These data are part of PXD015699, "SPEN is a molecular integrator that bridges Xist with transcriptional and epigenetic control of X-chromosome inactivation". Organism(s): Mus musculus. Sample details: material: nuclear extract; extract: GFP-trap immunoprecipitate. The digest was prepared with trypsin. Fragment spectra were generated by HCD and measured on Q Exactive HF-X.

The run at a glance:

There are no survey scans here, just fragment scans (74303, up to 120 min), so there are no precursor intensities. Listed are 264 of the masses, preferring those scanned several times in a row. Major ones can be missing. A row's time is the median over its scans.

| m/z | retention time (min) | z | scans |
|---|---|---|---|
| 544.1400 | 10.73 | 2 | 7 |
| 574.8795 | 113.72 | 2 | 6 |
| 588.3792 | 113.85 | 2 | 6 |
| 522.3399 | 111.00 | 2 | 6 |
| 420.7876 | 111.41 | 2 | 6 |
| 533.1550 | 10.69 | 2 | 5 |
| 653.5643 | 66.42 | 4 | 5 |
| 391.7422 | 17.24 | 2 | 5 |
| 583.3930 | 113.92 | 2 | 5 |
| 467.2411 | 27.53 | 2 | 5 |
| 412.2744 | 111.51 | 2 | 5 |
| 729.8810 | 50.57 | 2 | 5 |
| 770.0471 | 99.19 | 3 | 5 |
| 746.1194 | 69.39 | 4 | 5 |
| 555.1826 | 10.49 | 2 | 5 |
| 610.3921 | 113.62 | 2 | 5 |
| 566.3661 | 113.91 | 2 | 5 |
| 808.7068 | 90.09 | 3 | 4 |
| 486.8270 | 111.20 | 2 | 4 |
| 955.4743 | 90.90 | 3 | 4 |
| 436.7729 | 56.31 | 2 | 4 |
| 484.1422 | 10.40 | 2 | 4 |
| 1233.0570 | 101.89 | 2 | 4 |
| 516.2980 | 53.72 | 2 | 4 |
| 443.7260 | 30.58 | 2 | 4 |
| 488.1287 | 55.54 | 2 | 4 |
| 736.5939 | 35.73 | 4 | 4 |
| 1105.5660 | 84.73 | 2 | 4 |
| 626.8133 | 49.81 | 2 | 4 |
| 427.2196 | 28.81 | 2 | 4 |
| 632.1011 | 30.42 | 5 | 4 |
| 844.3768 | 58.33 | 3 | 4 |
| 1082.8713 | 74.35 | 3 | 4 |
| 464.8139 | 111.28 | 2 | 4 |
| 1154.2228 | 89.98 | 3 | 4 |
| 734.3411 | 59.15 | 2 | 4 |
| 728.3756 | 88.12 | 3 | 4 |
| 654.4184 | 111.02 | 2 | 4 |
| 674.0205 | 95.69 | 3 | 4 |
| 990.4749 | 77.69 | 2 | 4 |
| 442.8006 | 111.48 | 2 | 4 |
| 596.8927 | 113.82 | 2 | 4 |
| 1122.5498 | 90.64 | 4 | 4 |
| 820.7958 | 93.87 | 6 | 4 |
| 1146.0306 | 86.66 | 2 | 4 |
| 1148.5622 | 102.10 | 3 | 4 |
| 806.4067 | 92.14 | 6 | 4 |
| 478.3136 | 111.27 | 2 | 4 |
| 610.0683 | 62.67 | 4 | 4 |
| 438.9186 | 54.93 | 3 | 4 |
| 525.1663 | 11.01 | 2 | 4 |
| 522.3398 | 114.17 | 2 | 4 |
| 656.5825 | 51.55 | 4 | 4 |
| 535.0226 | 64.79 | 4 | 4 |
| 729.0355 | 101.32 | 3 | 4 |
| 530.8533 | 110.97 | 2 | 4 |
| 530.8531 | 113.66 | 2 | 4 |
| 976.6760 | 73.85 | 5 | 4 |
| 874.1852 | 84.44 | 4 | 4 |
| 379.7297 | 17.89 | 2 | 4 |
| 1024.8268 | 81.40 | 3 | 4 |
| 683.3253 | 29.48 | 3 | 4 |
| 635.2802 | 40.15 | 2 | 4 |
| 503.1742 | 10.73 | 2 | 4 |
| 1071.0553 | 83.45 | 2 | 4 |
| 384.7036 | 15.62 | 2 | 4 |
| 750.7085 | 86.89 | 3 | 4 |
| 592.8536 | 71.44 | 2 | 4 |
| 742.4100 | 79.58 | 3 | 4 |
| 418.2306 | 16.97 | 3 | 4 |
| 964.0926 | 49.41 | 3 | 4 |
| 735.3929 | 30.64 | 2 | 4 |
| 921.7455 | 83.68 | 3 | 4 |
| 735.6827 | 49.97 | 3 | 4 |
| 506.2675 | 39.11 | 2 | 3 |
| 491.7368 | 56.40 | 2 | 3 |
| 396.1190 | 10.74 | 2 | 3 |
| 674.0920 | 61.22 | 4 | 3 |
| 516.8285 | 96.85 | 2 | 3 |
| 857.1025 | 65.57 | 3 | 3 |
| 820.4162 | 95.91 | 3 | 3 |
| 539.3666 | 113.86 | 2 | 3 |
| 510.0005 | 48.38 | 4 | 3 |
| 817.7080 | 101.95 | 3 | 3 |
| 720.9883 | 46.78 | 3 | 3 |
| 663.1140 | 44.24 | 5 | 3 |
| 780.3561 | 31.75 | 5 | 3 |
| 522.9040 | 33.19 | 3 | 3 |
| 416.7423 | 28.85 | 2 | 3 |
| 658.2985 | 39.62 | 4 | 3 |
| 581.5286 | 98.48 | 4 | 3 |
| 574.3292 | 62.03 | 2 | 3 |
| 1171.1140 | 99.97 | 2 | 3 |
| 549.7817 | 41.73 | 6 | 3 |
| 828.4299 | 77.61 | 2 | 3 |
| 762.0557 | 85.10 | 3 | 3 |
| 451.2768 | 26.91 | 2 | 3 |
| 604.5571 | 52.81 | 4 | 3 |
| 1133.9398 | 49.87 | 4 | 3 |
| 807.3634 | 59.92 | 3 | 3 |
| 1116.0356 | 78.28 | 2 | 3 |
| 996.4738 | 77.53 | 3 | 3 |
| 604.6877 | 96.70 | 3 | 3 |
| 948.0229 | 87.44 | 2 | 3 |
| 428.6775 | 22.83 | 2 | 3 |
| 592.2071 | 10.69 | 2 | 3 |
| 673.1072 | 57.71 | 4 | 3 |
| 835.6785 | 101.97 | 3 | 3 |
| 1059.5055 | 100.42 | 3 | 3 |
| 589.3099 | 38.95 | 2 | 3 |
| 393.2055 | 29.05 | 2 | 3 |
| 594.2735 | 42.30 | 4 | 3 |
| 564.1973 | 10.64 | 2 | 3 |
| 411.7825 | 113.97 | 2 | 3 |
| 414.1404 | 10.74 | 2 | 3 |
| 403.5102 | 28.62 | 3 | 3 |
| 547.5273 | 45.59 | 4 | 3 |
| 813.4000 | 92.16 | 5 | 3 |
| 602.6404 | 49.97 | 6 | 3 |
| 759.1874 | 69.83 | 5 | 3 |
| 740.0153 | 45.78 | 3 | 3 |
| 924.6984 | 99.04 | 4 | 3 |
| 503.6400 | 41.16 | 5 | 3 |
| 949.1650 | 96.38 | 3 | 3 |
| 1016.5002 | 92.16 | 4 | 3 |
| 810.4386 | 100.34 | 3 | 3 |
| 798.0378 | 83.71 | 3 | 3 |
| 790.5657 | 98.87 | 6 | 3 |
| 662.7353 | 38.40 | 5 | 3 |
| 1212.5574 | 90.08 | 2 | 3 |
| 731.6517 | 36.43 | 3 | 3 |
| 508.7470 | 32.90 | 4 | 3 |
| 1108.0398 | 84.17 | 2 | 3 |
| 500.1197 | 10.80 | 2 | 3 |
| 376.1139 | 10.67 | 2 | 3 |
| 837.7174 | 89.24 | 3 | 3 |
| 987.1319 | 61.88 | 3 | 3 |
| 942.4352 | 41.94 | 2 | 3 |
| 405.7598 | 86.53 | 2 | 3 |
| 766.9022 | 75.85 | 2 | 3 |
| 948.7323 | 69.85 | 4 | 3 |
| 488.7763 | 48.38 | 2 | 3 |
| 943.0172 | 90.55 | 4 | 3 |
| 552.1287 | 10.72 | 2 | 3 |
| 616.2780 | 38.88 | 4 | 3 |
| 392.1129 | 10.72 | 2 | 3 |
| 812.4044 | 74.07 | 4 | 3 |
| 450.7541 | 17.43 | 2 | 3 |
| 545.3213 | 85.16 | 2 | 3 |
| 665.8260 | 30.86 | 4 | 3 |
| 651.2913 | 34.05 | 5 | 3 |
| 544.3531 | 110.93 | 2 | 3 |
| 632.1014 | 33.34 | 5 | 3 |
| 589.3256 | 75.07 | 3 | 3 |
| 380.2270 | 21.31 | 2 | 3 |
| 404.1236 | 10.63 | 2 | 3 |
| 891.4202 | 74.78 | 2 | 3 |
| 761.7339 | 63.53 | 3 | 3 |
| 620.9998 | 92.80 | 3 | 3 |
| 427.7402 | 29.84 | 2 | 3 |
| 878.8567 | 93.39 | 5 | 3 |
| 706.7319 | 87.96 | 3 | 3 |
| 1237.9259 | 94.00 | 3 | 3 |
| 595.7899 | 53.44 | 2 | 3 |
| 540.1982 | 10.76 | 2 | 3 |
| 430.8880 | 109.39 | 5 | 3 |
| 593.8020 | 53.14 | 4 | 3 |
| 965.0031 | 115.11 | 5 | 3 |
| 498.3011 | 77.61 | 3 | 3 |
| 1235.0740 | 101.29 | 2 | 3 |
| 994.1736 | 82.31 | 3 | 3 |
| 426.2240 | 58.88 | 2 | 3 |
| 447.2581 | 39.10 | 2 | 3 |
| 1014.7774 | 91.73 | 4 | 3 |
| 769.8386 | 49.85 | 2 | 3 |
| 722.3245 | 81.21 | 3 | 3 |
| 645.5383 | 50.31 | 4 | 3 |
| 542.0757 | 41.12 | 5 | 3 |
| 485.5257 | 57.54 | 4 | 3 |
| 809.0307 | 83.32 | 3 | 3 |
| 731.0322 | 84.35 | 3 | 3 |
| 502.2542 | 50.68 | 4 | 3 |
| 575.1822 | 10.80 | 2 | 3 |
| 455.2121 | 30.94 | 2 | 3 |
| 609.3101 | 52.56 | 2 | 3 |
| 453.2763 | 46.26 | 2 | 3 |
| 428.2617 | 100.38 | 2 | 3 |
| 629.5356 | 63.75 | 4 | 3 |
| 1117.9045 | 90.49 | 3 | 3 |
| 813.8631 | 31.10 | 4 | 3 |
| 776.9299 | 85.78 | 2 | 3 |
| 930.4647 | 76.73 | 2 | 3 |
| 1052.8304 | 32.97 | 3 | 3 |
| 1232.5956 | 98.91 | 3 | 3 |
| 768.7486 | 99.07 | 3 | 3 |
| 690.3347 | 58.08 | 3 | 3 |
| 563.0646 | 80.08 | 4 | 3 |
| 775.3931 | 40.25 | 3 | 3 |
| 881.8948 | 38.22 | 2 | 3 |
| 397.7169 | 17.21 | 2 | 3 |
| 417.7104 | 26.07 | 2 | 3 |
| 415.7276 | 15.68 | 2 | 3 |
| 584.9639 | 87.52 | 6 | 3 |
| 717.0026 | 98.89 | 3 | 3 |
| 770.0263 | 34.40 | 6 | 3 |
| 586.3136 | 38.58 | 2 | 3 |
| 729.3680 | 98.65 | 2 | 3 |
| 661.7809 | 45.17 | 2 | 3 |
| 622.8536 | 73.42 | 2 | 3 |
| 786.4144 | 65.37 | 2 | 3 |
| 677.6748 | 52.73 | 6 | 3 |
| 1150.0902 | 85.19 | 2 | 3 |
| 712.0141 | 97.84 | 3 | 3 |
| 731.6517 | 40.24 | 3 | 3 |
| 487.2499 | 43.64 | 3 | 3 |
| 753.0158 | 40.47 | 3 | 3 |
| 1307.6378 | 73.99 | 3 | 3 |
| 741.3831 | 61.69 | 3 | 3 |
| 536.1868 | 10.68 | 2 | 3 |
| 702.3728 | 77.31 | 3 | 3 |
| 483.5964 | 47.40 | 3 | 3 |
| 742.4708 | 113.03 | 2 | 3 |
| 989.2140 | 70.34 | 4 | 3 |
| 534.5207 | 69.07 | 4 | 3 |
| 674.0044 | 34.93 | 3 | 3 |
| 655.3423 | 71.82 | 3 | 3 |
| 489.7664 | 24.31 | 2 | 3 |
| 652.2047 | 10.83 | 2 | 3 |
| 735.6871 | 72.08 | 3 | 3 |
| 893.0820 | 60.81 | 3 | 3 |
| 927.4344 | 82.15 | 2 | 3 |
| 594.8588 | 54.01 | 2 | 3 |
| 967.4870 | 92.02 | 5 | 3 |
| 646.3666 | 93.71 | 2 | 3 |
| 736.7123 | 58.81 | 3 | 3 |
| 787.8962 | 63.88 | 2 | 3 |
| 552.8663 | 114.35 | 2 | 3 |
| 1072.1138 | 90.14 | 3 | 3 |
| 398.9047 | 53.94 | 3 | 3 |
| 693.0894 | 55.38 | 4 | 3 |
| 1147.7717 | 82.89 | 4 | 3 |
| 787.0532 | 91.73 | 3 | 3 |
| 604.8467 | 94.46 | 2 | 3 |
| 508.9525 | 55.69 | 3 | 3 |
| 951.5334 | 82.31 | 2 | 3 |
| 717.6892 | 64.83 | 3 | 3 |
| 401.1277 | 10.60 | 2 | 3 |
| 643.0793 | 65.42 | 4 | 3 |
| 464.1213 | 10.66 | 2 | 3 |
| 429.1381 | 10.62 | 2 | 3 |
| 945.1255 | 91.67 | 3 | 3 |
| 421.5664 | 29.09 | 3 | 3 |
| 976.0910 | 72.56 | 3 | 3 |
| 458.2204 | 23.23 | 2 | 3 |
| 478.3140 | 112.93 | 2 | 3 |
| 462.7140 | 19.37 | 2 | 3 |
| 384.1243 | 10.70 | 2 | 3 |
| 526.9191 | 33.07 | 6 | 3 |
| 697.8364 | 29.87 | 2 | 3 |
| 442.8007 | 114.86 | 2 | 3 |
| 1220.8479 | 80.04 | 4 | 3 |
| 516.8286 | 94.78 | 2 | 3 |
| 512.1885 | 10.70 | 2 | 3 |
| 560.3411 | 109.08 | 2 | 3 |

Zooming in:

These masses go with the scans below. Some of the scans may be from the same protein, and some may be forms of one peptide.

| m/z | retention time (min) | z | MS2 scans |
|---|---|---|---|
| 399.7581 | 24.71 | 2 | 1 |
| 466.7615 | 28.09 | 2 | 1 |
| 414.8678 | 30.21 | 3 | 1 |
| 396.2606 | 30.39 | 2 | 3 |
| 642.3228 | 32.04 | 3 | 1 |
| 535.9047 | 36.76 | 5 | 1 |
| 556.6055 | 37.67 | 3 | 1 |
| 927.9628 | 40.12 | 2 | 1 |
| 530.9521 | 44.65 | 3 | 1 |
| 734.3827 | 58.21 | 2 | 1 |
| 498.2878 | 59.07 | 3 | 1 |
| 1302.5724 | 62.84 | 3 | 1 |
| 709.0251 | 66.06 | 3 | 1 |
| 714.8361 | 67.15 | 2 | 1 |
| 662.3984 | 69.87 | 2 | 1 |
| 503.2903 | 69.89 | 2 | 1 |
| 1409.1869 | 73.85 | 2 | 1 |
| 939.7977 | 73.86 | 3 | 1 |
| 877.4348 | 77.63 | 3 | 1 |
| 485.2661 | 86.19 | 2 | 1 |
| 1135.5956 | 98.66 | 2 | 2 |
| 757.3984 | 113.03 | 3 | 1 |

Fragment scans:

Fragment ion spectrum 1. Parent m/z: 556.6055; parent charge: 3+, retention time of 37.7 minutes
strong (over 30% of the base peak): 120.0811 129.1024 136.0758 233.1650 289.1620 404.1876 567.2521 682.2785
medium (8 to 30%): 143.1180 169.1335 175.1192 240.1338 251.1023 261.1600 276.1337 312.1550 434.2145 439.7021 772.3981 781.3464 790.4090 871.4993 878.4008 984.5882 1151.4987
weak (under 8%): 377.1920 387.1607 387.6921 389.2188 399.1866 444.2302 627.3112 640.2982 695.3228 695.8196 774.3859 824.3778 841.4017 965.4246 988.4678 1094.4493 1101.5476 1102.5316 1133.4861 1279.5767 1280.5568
Peak labels: 175.12 [y1 +R]; 289.16 [y3 +GG]; 404.19 [y4 +D]; 567.25 [y5 +Y]; 682.28 [y6 +D]; 781.35 [y7 +V]; 878.40 [y8 +P]; 439.70 [y8^2+]; 965.42 [y9 +S]; 1151.50 [y11 +GE]; 1279.58 [y12 +K]; 640.30 [y12^2+]; 261.16 [b2 +IF]; 389.22 [b3 +Q]; 790.41 [b7]; 444.23 [b8^2+ +P]; 1101.55 [b10 +VD]; 387.16 [y4-17]; 1133.49 [y11-18]; 695.32 [y13-18^2+]; 695.82 [y13-17^2+]; 772.40 [b7-18]; 233.17 [a2]; 276.13 [int(FQ)]; 312.16 [int(PVD)]; 399.19 [int(SPVD)]; 120.08 [imm(F)]; 136.08 [imm(Y)]
Top candidate: IFQKGESPVDYDGGR - almost certain
Source protein: Protein disulfide-isomerase A6 (Pdia6, Q922R8)

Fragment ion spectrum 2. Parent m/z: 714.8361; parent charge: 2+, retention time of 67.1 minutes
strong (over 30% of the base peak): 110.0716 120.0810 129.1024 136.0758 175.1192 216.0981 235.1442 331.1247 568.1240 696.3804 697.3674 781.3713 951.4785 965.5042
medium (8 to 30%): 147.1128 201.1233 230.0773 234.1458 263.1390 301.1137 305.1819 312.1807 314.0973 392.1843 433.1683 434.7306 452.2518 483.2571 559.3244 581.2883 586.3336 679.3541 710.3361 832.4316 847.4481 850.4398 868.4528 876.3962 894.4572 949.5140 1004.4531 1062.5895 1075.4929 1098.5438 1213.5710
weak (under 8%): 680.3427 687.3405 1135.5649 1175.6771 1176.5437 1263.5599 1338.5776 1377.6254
Peak labels: 147.11 [y1 +K]; 234.15 [y2 +S]; 305.18 [y3 +A]; 452.25 [y4 +F]; 581.29 [y5 +E]; 710.34 [y6 +E]; 781.37 [y7 +A]; 894.46 [y8 +L]; 951.48 [y9 +G]; 1098.54 [y10 +F]; 1213.57 [y11 +D]; 216.10 [b2 +TN]; 331.12 [b3 +D]; 129.10 [y1-18]; 314.10 [b3-17]; 120.08 [imm(F)]
Top candidate: TNDFGLAEEFASK - almost certain
Source protein: Protein TANC1 (Tanc1, Q0VGY8)
Probable second peptide in the scan: YVELFLNSTAGASGGAYEHR, 3+, precursor 714.68. Ions: 175.12 [y1]; 263.14 [b2]; 312.18 [y2]; 392.18 [b3]; 876.40 [y8]; 1004.45 [y10]; 1075.49 [y11]; 1176.54 [y12]

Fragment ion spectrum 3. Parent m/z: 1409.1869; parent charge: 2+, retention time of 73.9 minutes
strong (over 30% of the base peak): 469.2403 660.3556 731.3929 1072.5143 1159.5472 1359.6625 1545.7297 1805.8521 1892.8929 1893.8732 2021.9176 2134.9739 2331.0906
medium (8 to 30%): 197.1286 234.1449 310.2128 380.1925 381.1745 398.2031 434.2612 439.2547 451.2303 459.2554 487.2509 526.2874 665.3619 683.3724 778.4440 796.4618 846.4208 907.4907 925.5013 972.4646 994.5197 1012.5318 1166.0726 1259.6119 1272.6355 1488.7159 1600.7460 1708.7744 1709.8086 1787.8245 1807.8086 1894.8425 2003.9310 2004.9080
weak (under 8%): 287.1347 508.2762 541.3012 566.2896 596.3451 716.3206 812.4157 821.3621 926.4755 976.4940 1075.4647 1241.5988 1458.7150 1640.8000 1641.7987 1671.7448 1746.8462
Peak labels: 234.14 [y2 +SK]; 434.26 [y4 +SI]; 660.36 [y6 +PE]; 731.39 [y7 +A]; 846.42 [y8 +D]; 1072.51 [y10 +PE]; 1159.55 [y11 +S]; 1359.66 [y13 +SI]; 1488.72 [y14 +E]; 1708.77 [y16 +YG]; 1805.85 [y17 +P]; 1892.89 [y18 +S]; 2021.92 [y19 +E]; 1166.07 [y22^2+ +PVI]; 487.25 [b6]; 683.37 [b8 +PV]; 796.46 [b9 +I]; 925.50 [b10 +E]; 1012.53 [b11 +S]; 1272.64 [b13 +PY]; 1458.72 [b15 +GE]; 1545.73 [b16 +S]; 1787.82 [y17-18]; 2003.93 [y19-18]; 2004.91 [y19-17]; 398.20 [b5-18]; 469.24 [b6-18]; 566.29 [b7-18]; 665.36 [b8-18]; 778.44 [b9-18]; 907.49 [b10-18]; 994.52 [b11-18]; 1640.80 [b17-18]; 459.26 [a6]; 197.13 [int(PV)]; 287.13 [int(GTGA)]; 310.21 [int(PVI)]; 439.25 [int(PVIE)]; 526.29 [int(PVIES)]; 1641.80 [b17-18 13C]
Top candidate: SLGTGAPVIESPYGESISPEDAPESISK - almost certain
Source protein: Cleavage stimulation factor subunit 2 (Cstf2, Q8BIQ5)

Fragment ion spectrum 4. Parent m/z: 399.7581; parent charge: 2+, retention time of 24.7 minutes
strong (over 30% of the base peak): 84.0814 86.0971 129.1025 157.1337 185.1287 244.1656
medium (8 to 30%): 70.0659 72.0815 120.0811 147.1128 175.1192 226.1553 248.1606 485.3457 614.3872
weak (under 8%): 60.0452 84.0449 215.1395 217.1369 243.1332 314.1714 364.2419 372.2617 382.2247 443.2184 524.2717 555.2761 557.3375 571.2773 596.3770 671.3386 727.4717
Peak labels: 147.11 [y1 +K]; 244.17 [y2 +P]; 372.26 [y3 +K]; 485.35 [y4 +L]; 614.39 [y5 +E]; 727.47 [y6 +L]; 364.24 [y6^2+]; 185.13 [b2 +AL]; 314.17 [b3 +E]; 129.10 [y1-18]; 226.16 [y2-18]; 596.38 [y5-18]; 157.13 [a2]; 215.14 [int(LE-28)]; 243.13 [int(LE)]; 70.07 [imm(P)]; 84.04 [imm(E-18)]; 84.08 [imm(K-17)]; 86.10 [imm(L/I)]
Top candidate: ALELKPK - almost certain
Source protein: Protein TANC1 (Tanc1, Q0VGY8) (or a close relative)

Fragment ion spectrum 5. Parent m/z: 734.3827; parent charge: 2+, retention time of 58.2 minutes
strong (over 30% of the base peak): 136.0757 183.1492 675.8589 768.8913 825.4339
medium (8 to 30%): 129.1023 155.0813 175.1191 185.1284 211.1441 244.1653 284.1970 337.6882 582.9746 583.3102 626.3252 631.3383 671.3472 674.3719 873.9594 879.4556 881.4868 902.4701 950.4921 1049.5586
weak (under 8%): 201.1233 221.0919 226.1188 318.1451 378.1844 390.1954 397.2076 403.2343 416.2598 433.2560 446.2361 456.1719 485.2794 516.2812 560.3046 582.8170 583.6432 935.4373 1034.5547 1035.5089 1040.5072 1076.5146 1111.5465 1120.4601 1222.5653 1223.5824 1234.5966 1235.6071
Peak labels: none made
Top candidate: no confident match

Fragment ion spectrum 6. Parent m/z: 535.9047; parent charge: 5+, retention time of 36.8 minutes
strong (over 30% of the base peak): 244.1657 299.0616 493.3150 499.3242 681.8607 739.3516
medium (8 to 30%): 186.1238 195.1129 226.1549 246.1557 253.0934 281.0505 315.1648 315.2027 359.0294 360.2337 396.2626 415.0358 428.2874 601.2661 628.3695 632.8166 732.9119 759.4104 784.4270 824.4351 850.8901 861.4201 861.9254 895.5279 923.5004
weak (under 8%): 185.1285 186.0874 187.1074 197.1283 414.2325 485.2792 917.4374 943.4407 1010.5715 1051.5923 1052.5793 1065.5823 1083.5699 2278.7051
Peak labels: 244.17 [y2 +PK]; 315.20 [y3 +A]; 428.29 [y4 +L]; 499.32 [y5 +A]; 628.37 [y6 +E]; 759.41 [y7 +M]; 1083.57 [y10 +PVQ]; 1010.57 [y19^2+]; 315.16 [b3 +VTN]; 414.23 [b4 +V]; 784.43 [b7 +NKQ]; 732.91 [b14^2+]; 226.15 [y2-18]; 1065.58 [y10-18]
Top candidate: VTNVNKQPKPTASVKPVQMEALAPK - almost certain
Source protein: G2/mitotic-specific cyclin-B2 (Ccnb2, P30276)

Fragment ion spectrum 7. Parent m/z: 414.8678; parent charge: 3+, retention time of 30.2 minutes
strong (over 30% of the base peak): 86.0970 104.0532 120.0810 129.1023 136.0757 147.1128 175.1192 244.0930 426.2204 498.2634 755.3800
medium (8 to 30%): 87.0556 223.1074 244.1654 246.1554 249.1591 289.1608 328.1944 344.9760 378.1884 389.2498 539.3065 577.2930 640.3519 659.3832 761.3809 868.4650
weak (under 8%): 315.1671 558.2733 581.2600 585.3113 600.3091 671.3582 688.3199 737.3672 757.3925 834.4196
Peak labels: 175.12 [y1 +R]; 289.16 [y2 +N]; 426.22 [y3 +H]; 539.31 [y4 +L]; 640.35 [y5 +T]; 755.38 [y6 +D]; 378.19 [y6^2+]; 868.47 [y7 +L]; 737.37 [y6-18]; 244.09 [int(GGE)]; 86.10 [imm(L/I)]; 87.06 [imm(N)]; 104.05 [imm(M)]
Top candidate: MGGELDTLHNR - almost certain
Source protein: PC-esterase domain-containing protein 1B (Pced1b, Q8BGX1)

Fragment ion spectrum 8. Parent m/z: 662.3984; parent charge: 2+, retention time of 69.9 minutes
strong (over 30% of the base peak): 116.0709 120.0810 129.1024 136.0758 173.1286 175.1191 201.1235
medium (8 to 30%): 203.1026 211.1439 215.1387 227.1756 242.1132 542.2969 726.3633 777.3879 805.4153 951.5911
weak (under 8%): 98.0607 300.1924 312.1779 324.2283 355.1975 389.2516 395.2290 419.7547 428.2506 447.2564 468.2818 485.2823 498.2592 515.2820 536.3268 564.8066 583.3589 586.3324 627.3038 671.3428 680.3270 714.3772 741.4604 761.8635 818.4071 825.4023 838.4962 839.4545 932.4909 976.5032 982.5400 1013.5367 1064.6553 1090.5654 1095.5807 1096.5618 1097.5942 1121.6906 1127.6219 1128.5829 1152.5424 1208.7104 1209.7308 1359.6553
Peak labels: 116.07 [y1 +P]; 203.10 [y2 +S]; 227.18 [b2 +II]; 741.46 [b7]; 838.50 [b8 +P]; 419.75 [b8^2+]; 951.59 [b9 +L]; 1064.66 [b10 +L]; 1121.69 [b11 +G]; 1208.71 [b12 +S]; 98.06 [y1-18]; 242.11 [y3-18]; 355.20 [y4-18]; 468.28 [y5-18]; 324.23 [int(PLL)]; 428.25 [int(KDLA)]
Top candidate: IIKDLASPLLGSP - almost certain
Source protein: G2/mitotic-specific cyclin-B2 (Ccnb2, P30276)

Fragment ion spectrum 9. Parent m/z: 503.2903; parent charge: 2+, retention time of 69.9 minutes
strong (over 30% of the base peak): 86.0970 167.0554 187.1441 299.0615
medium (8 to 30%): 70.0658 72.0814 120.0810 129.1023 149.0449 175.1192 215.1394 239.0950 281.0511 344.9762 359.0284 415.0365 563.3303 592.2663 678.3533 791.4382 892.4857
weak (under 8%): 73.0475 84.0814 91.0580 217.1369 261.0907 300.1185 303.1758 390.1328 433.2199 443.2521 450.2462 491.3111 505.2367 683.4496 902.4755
Peak labels: 175.12 [y1 +R]; 303.18 [y2 +Q]; 450.25 [y3 +F]; 563.33 [y4 +L]; 678.35 [y5 +D]; 791.44 [y6 +L]; 892.49 [y7 +T]; 215.14 [b2 +LT]; 443.25 [b4 +LD]; 433.22 [y3-17]; 187.14 [a2]; 86.10 [imm(L/I)]; 120.08 [imm(F)]
Top candidate: LTLDLFQR - almost certain
Source protein: Protein TANC1 (Tanc1, Q0VGY8)

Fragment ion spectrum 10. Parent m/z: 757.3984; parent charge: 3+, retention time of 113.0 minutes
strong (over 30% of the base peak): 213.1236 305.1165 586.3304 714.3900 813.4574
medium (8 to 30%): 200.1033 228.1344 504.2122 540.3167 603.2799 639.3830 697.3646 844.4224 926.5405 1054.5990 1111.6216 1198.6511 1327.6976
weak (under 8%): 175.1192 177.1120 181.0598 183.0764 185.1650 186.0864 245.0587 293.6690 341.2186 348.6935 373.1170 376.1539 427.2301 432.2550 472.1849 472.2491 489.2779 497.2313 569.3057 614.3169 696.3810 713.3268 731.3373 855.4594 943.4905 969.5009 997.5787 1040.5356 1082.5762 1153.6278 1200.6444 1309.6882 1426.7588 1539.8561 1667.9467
Peak labels: 175.12 [y1 +R]; 586.33 [y5]; 293.67 [y5^2+]; 813.46 [y7 +IN]; 926.54 [y8 +I]; 997.58 [y9 +A]; 569.31 [y5-17]; 341.22 [int(IIN)]
Top candidate: SPWIETEIGYPAIINKEGPR - highly likely
Source protein: Sulfotransferase (Sult2a2, Q3UEP5)

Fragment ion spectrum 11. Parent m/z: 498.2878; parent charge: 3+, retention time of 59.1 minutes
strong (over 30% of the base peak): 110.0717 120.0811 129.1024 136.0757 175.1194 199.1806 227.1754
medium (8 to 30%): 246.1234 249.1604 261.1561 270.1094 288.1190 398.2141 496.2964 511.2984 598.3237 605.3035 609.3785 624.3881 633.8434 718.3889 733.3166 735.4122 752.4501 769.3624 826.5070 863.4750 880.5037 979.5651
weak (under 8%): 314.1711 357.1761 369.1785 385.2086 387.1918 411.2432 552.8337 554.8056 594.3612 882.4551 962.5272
Peak labels: 261.16 [y2 +NK]; 398.21 [y3 +H]; 511.30 [y4 +L]; 624.39 [y5 +L]; 752.45 [y6 +Q]; 880.50 [y7 +Q]; 979.57 [y8 +V]; 554.81 [y9^2+ +E]; 598.32 [y10^2+ +S]; 633.84 [y11^2+ +A]; 227.18 [b2 +LL]; 129.10 [y1-18]; 735.41 [y6-17]; 863.48 [y7-17]; 199.18 [a2]; 270.11 [int(ASE-18)]; 288.12 [int(ASE)]; 357.18 [int(EVQ)]; 110.07 [imm(H)]
Top candidate: LLASEVQQLLHNK - almost certain
Source protein: PC-esterase domain-containing protein 1B (Pced1b, Q8BGX1)

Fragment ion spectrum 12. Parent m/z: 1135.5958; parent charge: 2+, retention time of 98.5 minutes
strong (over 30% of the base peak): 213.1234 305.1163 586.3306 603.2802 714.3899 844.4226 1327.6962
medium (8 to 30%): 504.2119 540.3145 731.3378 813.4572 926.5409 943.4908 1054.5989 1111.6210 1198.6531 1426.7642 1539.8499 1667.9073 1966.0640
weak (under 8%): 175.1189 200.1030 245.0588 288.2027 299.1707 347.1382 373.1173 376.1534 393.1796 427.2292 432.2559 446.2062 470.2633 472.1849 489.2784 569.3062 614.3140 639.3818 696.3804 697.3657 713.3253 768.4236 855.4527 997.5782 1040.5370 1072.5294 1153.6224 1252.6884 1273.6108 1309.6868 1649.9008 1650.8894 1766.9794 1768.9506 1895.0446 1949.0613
Same neutral mass as scan 10, at another charge, but 14 min earlier. Recurring here: scan 10's y1, y5, y7, y8 and y9.
Peak labels: 175.12 [y1 +R]; 586.33 [y5]; 813.46 [y7 +IN]; 926.54 [y8 +I]; 997.58 [y9 +A]; 1273.61 [b11]; 569.31 [y5-17]
Top candidate: SPWIETEIGYPAIINKEGPR - more likely than not
Source protein: Sulfotransferase (Sult2a2, Q3UEP5), if the peptide is right

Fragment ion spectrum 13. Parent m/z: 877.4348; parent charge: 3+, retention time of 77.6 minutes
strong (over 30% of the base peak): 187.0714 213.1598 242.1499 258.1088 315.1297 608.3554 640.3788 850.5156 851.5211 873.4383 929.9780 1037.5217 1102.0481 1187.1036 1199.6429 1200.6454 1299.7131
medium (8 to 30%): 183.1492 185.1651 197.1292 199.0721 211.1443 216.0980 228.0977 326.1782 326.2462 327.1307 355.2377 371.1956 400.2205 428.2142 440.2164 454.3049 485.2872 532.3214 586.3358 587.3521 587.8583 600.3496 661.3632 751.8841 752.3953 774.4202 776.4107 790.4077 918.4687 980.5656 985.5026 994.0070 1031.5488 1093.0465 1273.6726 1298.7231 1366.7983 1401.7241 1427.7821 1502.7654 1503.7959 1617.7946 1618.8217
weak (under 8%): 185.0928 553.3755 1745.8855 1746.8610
Peak labels: 532.32 [y4]; 661.36 [y5 +E]; 790.41 [y6 +E]; 918.47 [y7 +Q]; 1031.55 [y8 +L]; 1273.67 [y10 +EL]; 1401.72 [y11 +Q]; 1502.77 [y12 +T]; 1617.79 [y13 +D]; 1745.89 [y14 +Q]; 873.44 [y14^2+]; 929.98 [y15^2+ +L]; 994.01 [y16^2+ +Q]; 1037.52 [y17^2+ +S]; 1102.05 [y18^2+ +E]; 1187.10 [y20^2+ +GL]; 187.07 [b2 +DA]; 258.11 [b3 +A]; 315.13 [b4 +G]; 428.21 [b5 +L]; 985.50 [y16-17^2+]; 1093.05 [y18-18^2+]; 400.22 [a5]; 216.10 [int(SQ)]; 242.15 [int(QL)]; 371.20 [int(QEL)]
Top candidate: DAAGLESQLQDTQELLQEETRQK - almost certain
Source protein: Myosin-10 (Myh10, Q61879)

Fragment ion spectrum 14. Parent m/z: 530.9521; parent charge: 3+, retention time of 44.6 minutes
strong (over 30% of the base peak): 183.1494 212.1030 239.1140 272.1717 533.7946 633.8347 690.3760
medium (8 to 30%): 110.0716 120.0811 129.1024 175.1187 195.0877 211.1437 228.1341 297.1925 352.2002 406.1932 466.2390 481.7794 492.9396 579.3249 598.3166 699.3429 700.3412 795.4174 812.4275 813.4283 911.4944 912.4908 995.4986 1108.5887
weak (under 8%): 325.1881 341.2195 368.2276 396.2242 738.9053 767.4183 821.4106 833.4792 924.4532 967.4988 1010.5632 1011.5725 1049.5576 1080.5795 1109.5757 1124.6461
Peak labels: 175.12 [y1 +R]; 272.17 [y2 +P]; 813.43 [y7]; 533.79 [y9^2+ +PR]; 598.32 [y10^2+ +E]; 633.83 [y11^2+ +A]; 690.38 [y12^2+ +L]; 738.91 [y13^2+ +P]; 492.94 [y13^3+]; 767.42 [y14^2+ +G]; 212.10 [b3 +GGP]; 325.19 [b4 +L]; 396.22 [b5 +A]; 699.34 [y6-17]; 795.42 [y7-18]; 1049.56 [y9-17]; 297.19 [a4]; 368.23 [a5]; 183.15 [int(PL-28)]; 211.14 [int(PL)]
Top candidate: GGPLAEPRPLMAEPR - almost certain
Source protein: Cleavage stimulation factor subunit 2 (Cstf2, Q8BIQ5)

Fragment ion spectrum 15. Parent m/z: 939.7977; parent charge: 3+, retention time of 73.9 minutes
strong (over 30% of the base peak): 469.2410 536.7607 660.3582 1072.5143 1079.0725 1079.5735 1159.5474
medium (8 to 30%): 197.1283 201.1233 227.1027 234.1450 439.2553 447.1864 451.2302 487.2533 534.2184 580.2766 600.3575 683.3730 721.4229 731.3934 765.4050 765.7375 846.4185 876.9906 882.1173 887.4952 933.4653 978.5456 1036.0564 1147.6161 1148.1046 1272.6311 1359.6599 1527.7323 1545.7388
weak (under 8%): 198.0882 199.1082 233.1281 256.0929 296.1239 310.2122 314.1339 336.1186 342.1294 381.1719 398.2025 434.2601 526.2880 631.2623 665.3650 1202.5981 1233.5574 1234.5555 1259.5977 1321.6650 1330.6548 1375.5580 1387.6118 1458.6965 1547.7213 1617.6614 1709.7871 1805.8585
Same neutral mass as scan 3, at another charge and at about the same time. The peaks in common include that scan's y4, y6, y7, y8, y10, y11, y13 and y17.
Peak labels: 234.15 [y2 +SK]; 434.26 [y4 +SI]; 660.36 [y6 +PE]; 731.39 [y7 +A]; 846.42 [y8 +D]; 1072.51 [y10 +PE]; 536.76 [y10^2+]; 1159.55 [y11 +S]; 580.28 [y11^2+]; 1359.66 [y13 +SI]; 1805.86 [y17]; 201.12 [b2 +SL]; 487.25 [b6]; 683.37 [b8 +PV]; 1458.70 [b15]; 1545.74 [b16 +S]; 398.20 [b5-18]; 469.24 [b6-18]; 665.37 [b8-18]; 1527.73 [b16-18]; 197.13 [int(PV)]; 199.11 [int(PE-28)]; 227.10 [int(PE)]; 296.12 [int(ESP-18)]; 310.21 [int(PVI)]; 314.13 [int(ESP)]; 342.13 [int(PED)]; 439.26 [int(PVIE)]; 447.19 [int(PYGE)]; 526.29 [int(PVIES)]; 534.22 [int(PYGES)]
Top candidate: SLGTGAPVIESPYGESISPEDAPESISK - almost certain
Source protein: Cleavage stimulation factor subunit 2 (Cstf2, Q8BIQ5)

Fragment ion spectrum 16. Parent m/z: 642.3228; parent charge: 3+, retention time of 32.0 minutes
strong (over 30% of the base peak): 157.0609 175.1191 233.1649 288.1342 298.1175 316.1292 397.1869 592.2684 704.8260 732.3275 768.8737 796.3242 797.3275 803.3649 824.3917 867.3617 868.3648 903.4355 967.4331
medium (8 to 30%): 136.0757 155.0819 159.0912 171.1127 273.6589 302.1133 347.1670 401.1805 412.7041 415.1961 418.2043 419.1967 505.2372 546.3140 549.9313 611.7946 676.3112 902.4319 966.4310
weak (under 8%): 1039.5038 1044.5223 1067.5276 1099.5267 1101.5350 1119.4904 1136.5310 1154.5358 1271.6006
Compared with scan 1, this peptide measures about 257.15 Da heavier. Recurring here: that scan's y1. Moved by the same mass, divided by the ion's charge: scan 1's y3 to 546.31 (y5 here), y12^2+ to 768.87 (y14^2+ here).
Peak labels: 175.12 [y1 +R]; 546.31 [y5]; 273.66 [y5^2+]; 412.70 [y7^2+ +YD]; 611.79 [y11^2+]; 676.31 [y12^2+ +E]; 704.83 [y13^2+ +G]; 768.87 [y14^2+ +K]; 233.16 [a2]; 136.08 [imm(Y)]
Top candidate: IFQKGESPVDYDGGRTR - highly likely
Source protein: Protein disulfide-isomerase A6 (Pdia6, Q922R8)

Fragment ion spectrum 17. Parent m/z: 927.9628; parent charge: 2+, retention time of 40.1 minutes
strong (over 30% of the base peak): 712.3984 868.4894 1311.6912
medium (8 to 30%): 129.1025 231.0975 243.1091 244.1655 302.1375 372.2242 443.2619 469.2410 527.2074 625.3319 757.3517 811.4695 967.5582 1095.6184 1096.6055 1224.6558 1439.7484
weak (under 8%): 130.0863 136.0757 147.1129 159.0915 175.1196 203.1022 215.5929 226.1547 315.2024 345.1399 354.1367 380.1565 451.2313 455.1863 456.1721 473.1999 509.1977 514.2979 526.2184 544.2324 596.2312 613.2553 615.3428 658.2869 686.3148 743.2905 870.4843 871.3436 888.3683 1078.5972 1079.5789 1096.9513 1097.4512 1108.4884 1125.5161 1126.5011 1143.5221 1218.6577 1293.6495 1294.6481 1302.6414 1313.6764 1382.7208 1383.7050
Peak labels: 147.11 [y1 +K]; 244.17 [y2 +P]; 315.20 [y3 +A]; 372.22 [y4 +G]; 443.26 [y5 +A]; 514.30 [y6 +A]; 615.34 [y7 +T]; 712.40 [y8 +P]; 811.47 [y9 +V]; 868.49 [y10 +G]; 967.56 [y11 +V]; 1095.62 [y12 +Q]; 1224.66 [y13 +E]; 1311.69 [y14 +S]; 1382.72 [y15 +A]; 1439.75 [y16 +G]; 231.10 [b2 +TE]; 302.14 [b3 +A]; 473.20 [b5 +NG]; 544.23 [b6 +A]; 888.37 [b9 +SEQ]; 1143.52 [b12 +VGV]; 129.10 [y1-18]; 130.09 [y1-17]; 226.15 [y2-18]; 1078.60 [y12-17]; 455.19 [b5-18]; 456.17 [b5-17]; 527.21 [b6-17]; 613.26 [b7-18]; 743.29 [b8-17]; 871.34 [b9-17]; 1125.52 [b12-18]; 1126.50 [b12-17]; 203.10 [a2]; 243.11 [int(ANG)]; 345.14 [int(SEQ)]; 469.24 [int(PTAAGA)]
Top candidate: TEANGASEQVGVPTAAGAPK - almost certain
Source protein: Splicing factor YJU2 (Yju2, Q9D6J3)

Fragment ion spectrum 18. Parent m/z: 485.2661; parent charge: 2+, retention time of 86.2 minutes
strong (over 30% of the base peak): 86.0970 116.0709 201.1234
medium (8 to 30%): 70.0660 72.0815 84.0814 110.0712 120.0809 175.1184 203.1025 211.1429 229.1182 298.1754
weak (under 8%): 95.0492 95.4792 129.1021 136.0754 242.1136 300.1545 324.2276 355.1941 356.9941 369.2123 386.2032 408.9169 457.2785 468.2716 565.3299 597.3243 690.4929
Compared with scan 8, this peptide measures about 354.26 Da lighter. Shared peaks include that scan's y1 and y2. Shifted by that mass: scan 8's b9 to 597.32 (b6 here).
Peak labels: 116.07 [y1 +P]; 203.10 [y2 +S]; 229.12 [b2 +DL]; 300.15 [b3 +A]; 597.32 [b6 +SPL]; 242.11 [y3-18]; 355.19 [y4-18]; 565.33 [y6-18]; 201.12 [a2]; 211.14 [int(PL)]; 298.18 [int(SPL)]; 324.23 [int(PLL)]; 369.21 [int(LASP)]; 70.07 [imm(P)]; 86.10 [imm(L/I)]
Top candidate: DLASPLLGSP - almost certain
Source protein: G2/mitotic-specific cyclin-B2 (Ccnb2, P30276)

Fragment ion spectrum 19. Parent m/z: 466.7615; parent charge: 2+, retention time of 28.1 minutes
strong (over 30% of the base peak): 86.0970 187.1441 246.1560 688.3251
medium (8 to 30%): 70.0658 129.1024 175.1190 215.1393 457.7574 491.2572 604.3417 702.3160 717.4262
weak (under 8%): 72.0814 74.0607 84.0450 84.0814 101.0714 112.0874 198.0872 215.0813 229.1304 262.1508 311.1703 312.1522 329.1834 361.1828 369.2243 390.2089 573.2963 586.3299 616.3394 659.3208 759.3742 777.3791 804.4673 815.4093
Peak labels: 175.12 [y1 +R]; 262.15 [y2 +S]; 390.21 [y3 +Q]; 491.26 [y4 +T]; 604.34 [y5 +L]; 717.43 [y6 +L]; 329.18 [b3 +QSL]; 586.33 [y5-18]; 198.09 [b2-18]; 311.17 [b3-18]; 312.15 [b3-17]; 101.07 [a1]; 457.76 [precursor-18^2+]; 74.06 [imm(T)]; 84.05 [imm(Q-17)]; 86.10 [imm(L/I)]; 112.09 [imm(R-17)]
Top candidate: QSLLTQSR - almost certain
Source protein: Protein TANC1 (Tanc1, Q0VGY8)

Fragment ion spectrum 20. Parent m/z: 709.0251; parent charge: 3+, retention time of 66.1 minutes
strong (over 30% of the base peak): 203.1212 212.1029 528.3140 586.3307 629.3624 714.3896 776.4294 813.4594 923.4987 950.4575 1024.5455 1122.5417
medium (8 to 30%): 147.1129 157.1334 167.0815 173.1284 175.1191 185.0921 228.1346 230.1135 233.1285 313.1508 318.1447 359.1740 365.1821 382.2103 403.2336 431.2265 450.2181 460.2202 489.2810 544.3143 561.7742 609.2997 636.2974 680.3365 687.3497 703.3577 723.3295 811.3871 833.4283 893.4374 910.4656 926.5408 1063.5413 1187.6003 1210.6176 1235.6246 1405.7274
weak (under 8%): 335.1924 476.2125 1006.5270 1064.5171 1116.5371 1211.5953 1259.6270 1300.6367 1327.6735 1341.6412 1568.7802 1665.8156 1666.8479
Peak labels: 175.12 [y1 +R]; 811.39 [y6]; 910.47 [y7 +V]; 1122.54 [y9 +PD]; 561.77 [y9^2+]; 1235.62 [y10 +I]; 1405.73 [y12 +GI]; 703.36 [y12^2+]; 1568.78 [y13 +Y]; 1665.82 [y14 +P]; 833.43 [y14^2+]; 359.17 [b3 +MVQ]; 460.22 [b4 +T]; 893.44 [y7-17]; 609.30 [y10-18^2+]; 203.12 [a2]; 318.14 [int(PYG)]; 431.23 [int(PYGI)]; 544.31 [int(PYGII)]
Top candidate: MVQTPYGIIPDVYEKESR - almost certain
Source protein: Dual specificity protein phosphatase 14 (Dusp14, Q9JLY7)
Probable second peptide in the scan: GTAYTFFTPGNLK, 2+, precursor 708.86. Ions: 147.11 [y1]; 230.11 [b3]; 528.31 [y5]; 629.36 [y6]; 776.43 [y7]; 923.50 [y8]; 1024.55 [y9]; 1187.60 [y10]

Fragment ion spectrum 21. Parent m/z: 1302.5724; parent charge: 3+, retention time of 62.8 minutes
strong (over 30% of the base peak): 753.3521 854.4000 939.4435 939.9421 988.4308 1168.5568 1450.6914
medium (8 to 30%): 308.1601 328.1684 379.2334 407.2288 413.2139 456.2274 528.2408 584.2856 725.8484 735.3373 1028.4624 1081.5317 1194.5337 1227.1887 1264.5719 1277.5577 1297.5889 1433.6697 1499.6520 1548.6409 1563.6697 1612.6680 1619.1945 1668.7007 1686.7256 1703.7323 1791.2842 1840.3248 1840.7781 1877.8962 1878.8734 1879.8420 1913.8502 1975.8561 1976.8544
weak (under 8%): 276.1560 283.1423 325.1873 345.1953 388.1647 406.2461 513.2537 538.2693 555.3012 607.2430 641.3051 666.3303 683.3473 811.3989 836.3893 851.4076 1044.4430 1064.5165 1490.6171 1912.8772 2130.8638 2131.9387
Peak labels: 276.16 [y2 +EK]; 413.21 [y3 +H]; 528.24 [y4 +D]; 753.35 [y6 +PQ]; 854.40 [y7 +T]; 1081.53 [y9 +QV]; 1168.56 [y10 +S]; 1450.69 [y13 +PGQ]; 725.85 [y13^2+]; 1975.86 [y18]; 988.43 [y18^2+]; 325.19 [b3 +QVP]; 555.30 [b5 +VM]; 683.35 [b6 +Q]; 735.34 [y6-18]; 836.39 [y7-18]; 1433.67 [y13-17]; 939.44 [y18-98^2+]; 1840.32 [y37-98^2+]; 308.16 [b3-17]; 406.25 [b4-18]; 407.23 [b4-17]; 538.27 [b5-17]; 666.33 [b6-17]; 851.41 [b9-17]; 283.14 [int(QPG)]; 328.17 [int(PVM)]; 388.16 [int(MQGA)]; 456.23 [int(PVMQ)]; 584.29 [int(PVMQGA)]; 607.24 [int(PQDHE)]; 939.94 [y18-98^2+ 13C]; 1976.85 [y18 13C]
Top candidate: QVPVMQGAGMQGASMQGGSQPGGFS(+79.97)PGQSQVTPQDHEK - highly likely
Source protein: Cleavage stimulation factor subunit 2 (Cstf2, Q8BIQ5)

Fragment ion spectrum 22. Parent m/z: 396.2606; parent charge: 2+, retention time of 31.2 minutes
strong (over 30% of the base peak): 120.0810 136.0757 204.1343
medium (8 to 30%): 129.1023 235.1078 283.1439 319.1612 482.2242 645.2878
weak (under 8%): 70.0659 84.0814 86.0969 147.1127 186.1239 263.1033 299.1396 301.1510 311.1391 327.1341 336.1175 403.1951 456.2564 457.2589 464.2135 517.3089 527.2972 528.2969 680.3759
Peak labels: none made
Top candidate: unidentified

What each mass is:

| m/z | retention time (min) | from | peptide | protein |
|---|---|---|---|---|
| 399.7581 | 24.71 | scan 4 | ALELKPK | Tanc1 (or a close relative) |
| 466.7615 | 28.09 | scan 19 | QSLLTQSR | Tanc1 |
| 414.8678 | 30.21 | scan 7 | MGGELDTLHNR | Pced1b |
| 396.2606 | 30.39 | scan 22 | unlabelled | - |
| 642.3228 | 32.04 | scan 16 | IFQKGESPVDYDGGRTR | Pdia6 |
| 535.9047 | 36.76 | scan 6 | VTNVNKQPKPTASVKPVQMEALAPK | Ccnb2 |
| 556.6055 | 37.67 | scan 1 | IFQKGESPVDYDGGR | Pdia6 |
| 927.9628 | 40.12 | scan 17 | TEANGASEQVGVPTAAGAPK | Yju2 |
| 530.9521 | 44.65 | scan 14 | GGPLAEPRPLMAEPR | Cstf2 |
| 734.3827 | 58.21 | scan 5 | unlabelled | - |
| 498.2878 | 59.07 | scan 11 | LLASEVQQLLHNK | Pced1b |
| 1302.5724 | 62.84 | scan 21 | QVPVMQGAGMQGASMQGGSQPGGFS(+79.97)PGQSQVTPQDHEK | Cstf2 |
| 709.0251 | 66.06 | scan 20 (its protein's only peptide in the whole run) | MVQTPYGIIPDVYEKESR | Dusp14 (rests on one peptide) |
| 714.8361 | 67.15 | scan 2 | TNDFGLAEEFASK | Tanc1 |
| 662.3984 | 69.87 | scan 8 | IIKDLASPLLGSP | Ccnb2 |
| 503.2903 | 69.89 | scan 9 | LTLDLFQR | Tanc1 |
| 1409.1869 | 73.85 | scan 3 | SLGTGAPVIESPYGESISPEDAPESISK | Cstf2 |
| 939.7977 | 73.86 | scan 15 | SLGTGAPVIESPYGESISPEDAPESISK | Cstf2 |
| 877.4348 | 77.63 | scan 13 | DAAGLESQLQDTQELLQEETRQK | Myh10 |
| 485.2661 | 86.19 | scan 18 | DLASPLLGSP | Ccnb2 |
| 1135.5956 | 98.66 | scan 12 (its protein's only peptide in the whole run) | SPWIETEIGYPAIINKEGPR (uncertain) | Sult2a2, if the peptide is right (rests on one peptide) |
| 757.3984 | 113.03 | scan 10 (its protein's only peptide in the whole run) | SPWIETEIGYPAIINKEGPR | Sult2a2 (rests on one peptide) |

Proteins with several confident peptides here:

- Scans 1 and 16: 2 peptides of Protein disulfide-isomerase A6 (Pdia6, Q922R8). These scans cover residues 242-258 of its 440 residues.
- Scans 2, 4, 9 and 19: 4 peptides of Protein TANC1 (Tanc1, Q0VGY8). These scans cover residues 70-77, 706-713 and 1346-1365 of its 1856 residues. 1 of the peptides could also come from a close relative.
- Scans 3, 14, 15 and 21: 3 peptides of Cleavage stimulation factor subunit 2 (Cstf2, Q8BIQ5). These scans cover residues 103-130, 377-391 and 503-540 of its 580 residues.
- Scans 6, 8 and 18: 3 peptides of G2/mitotic-specific cyclin-B2 (Ccnb2, P30276). These scans cover residues 65-89 and 386-398 of its 398 residues.
- Scans 7 and 11: 2 peptides of PC-esterase domain-containing protein 1B (Pced1b, Q8BGX1). These scans cover residues 4-16 and 63-73 of its 433 residues.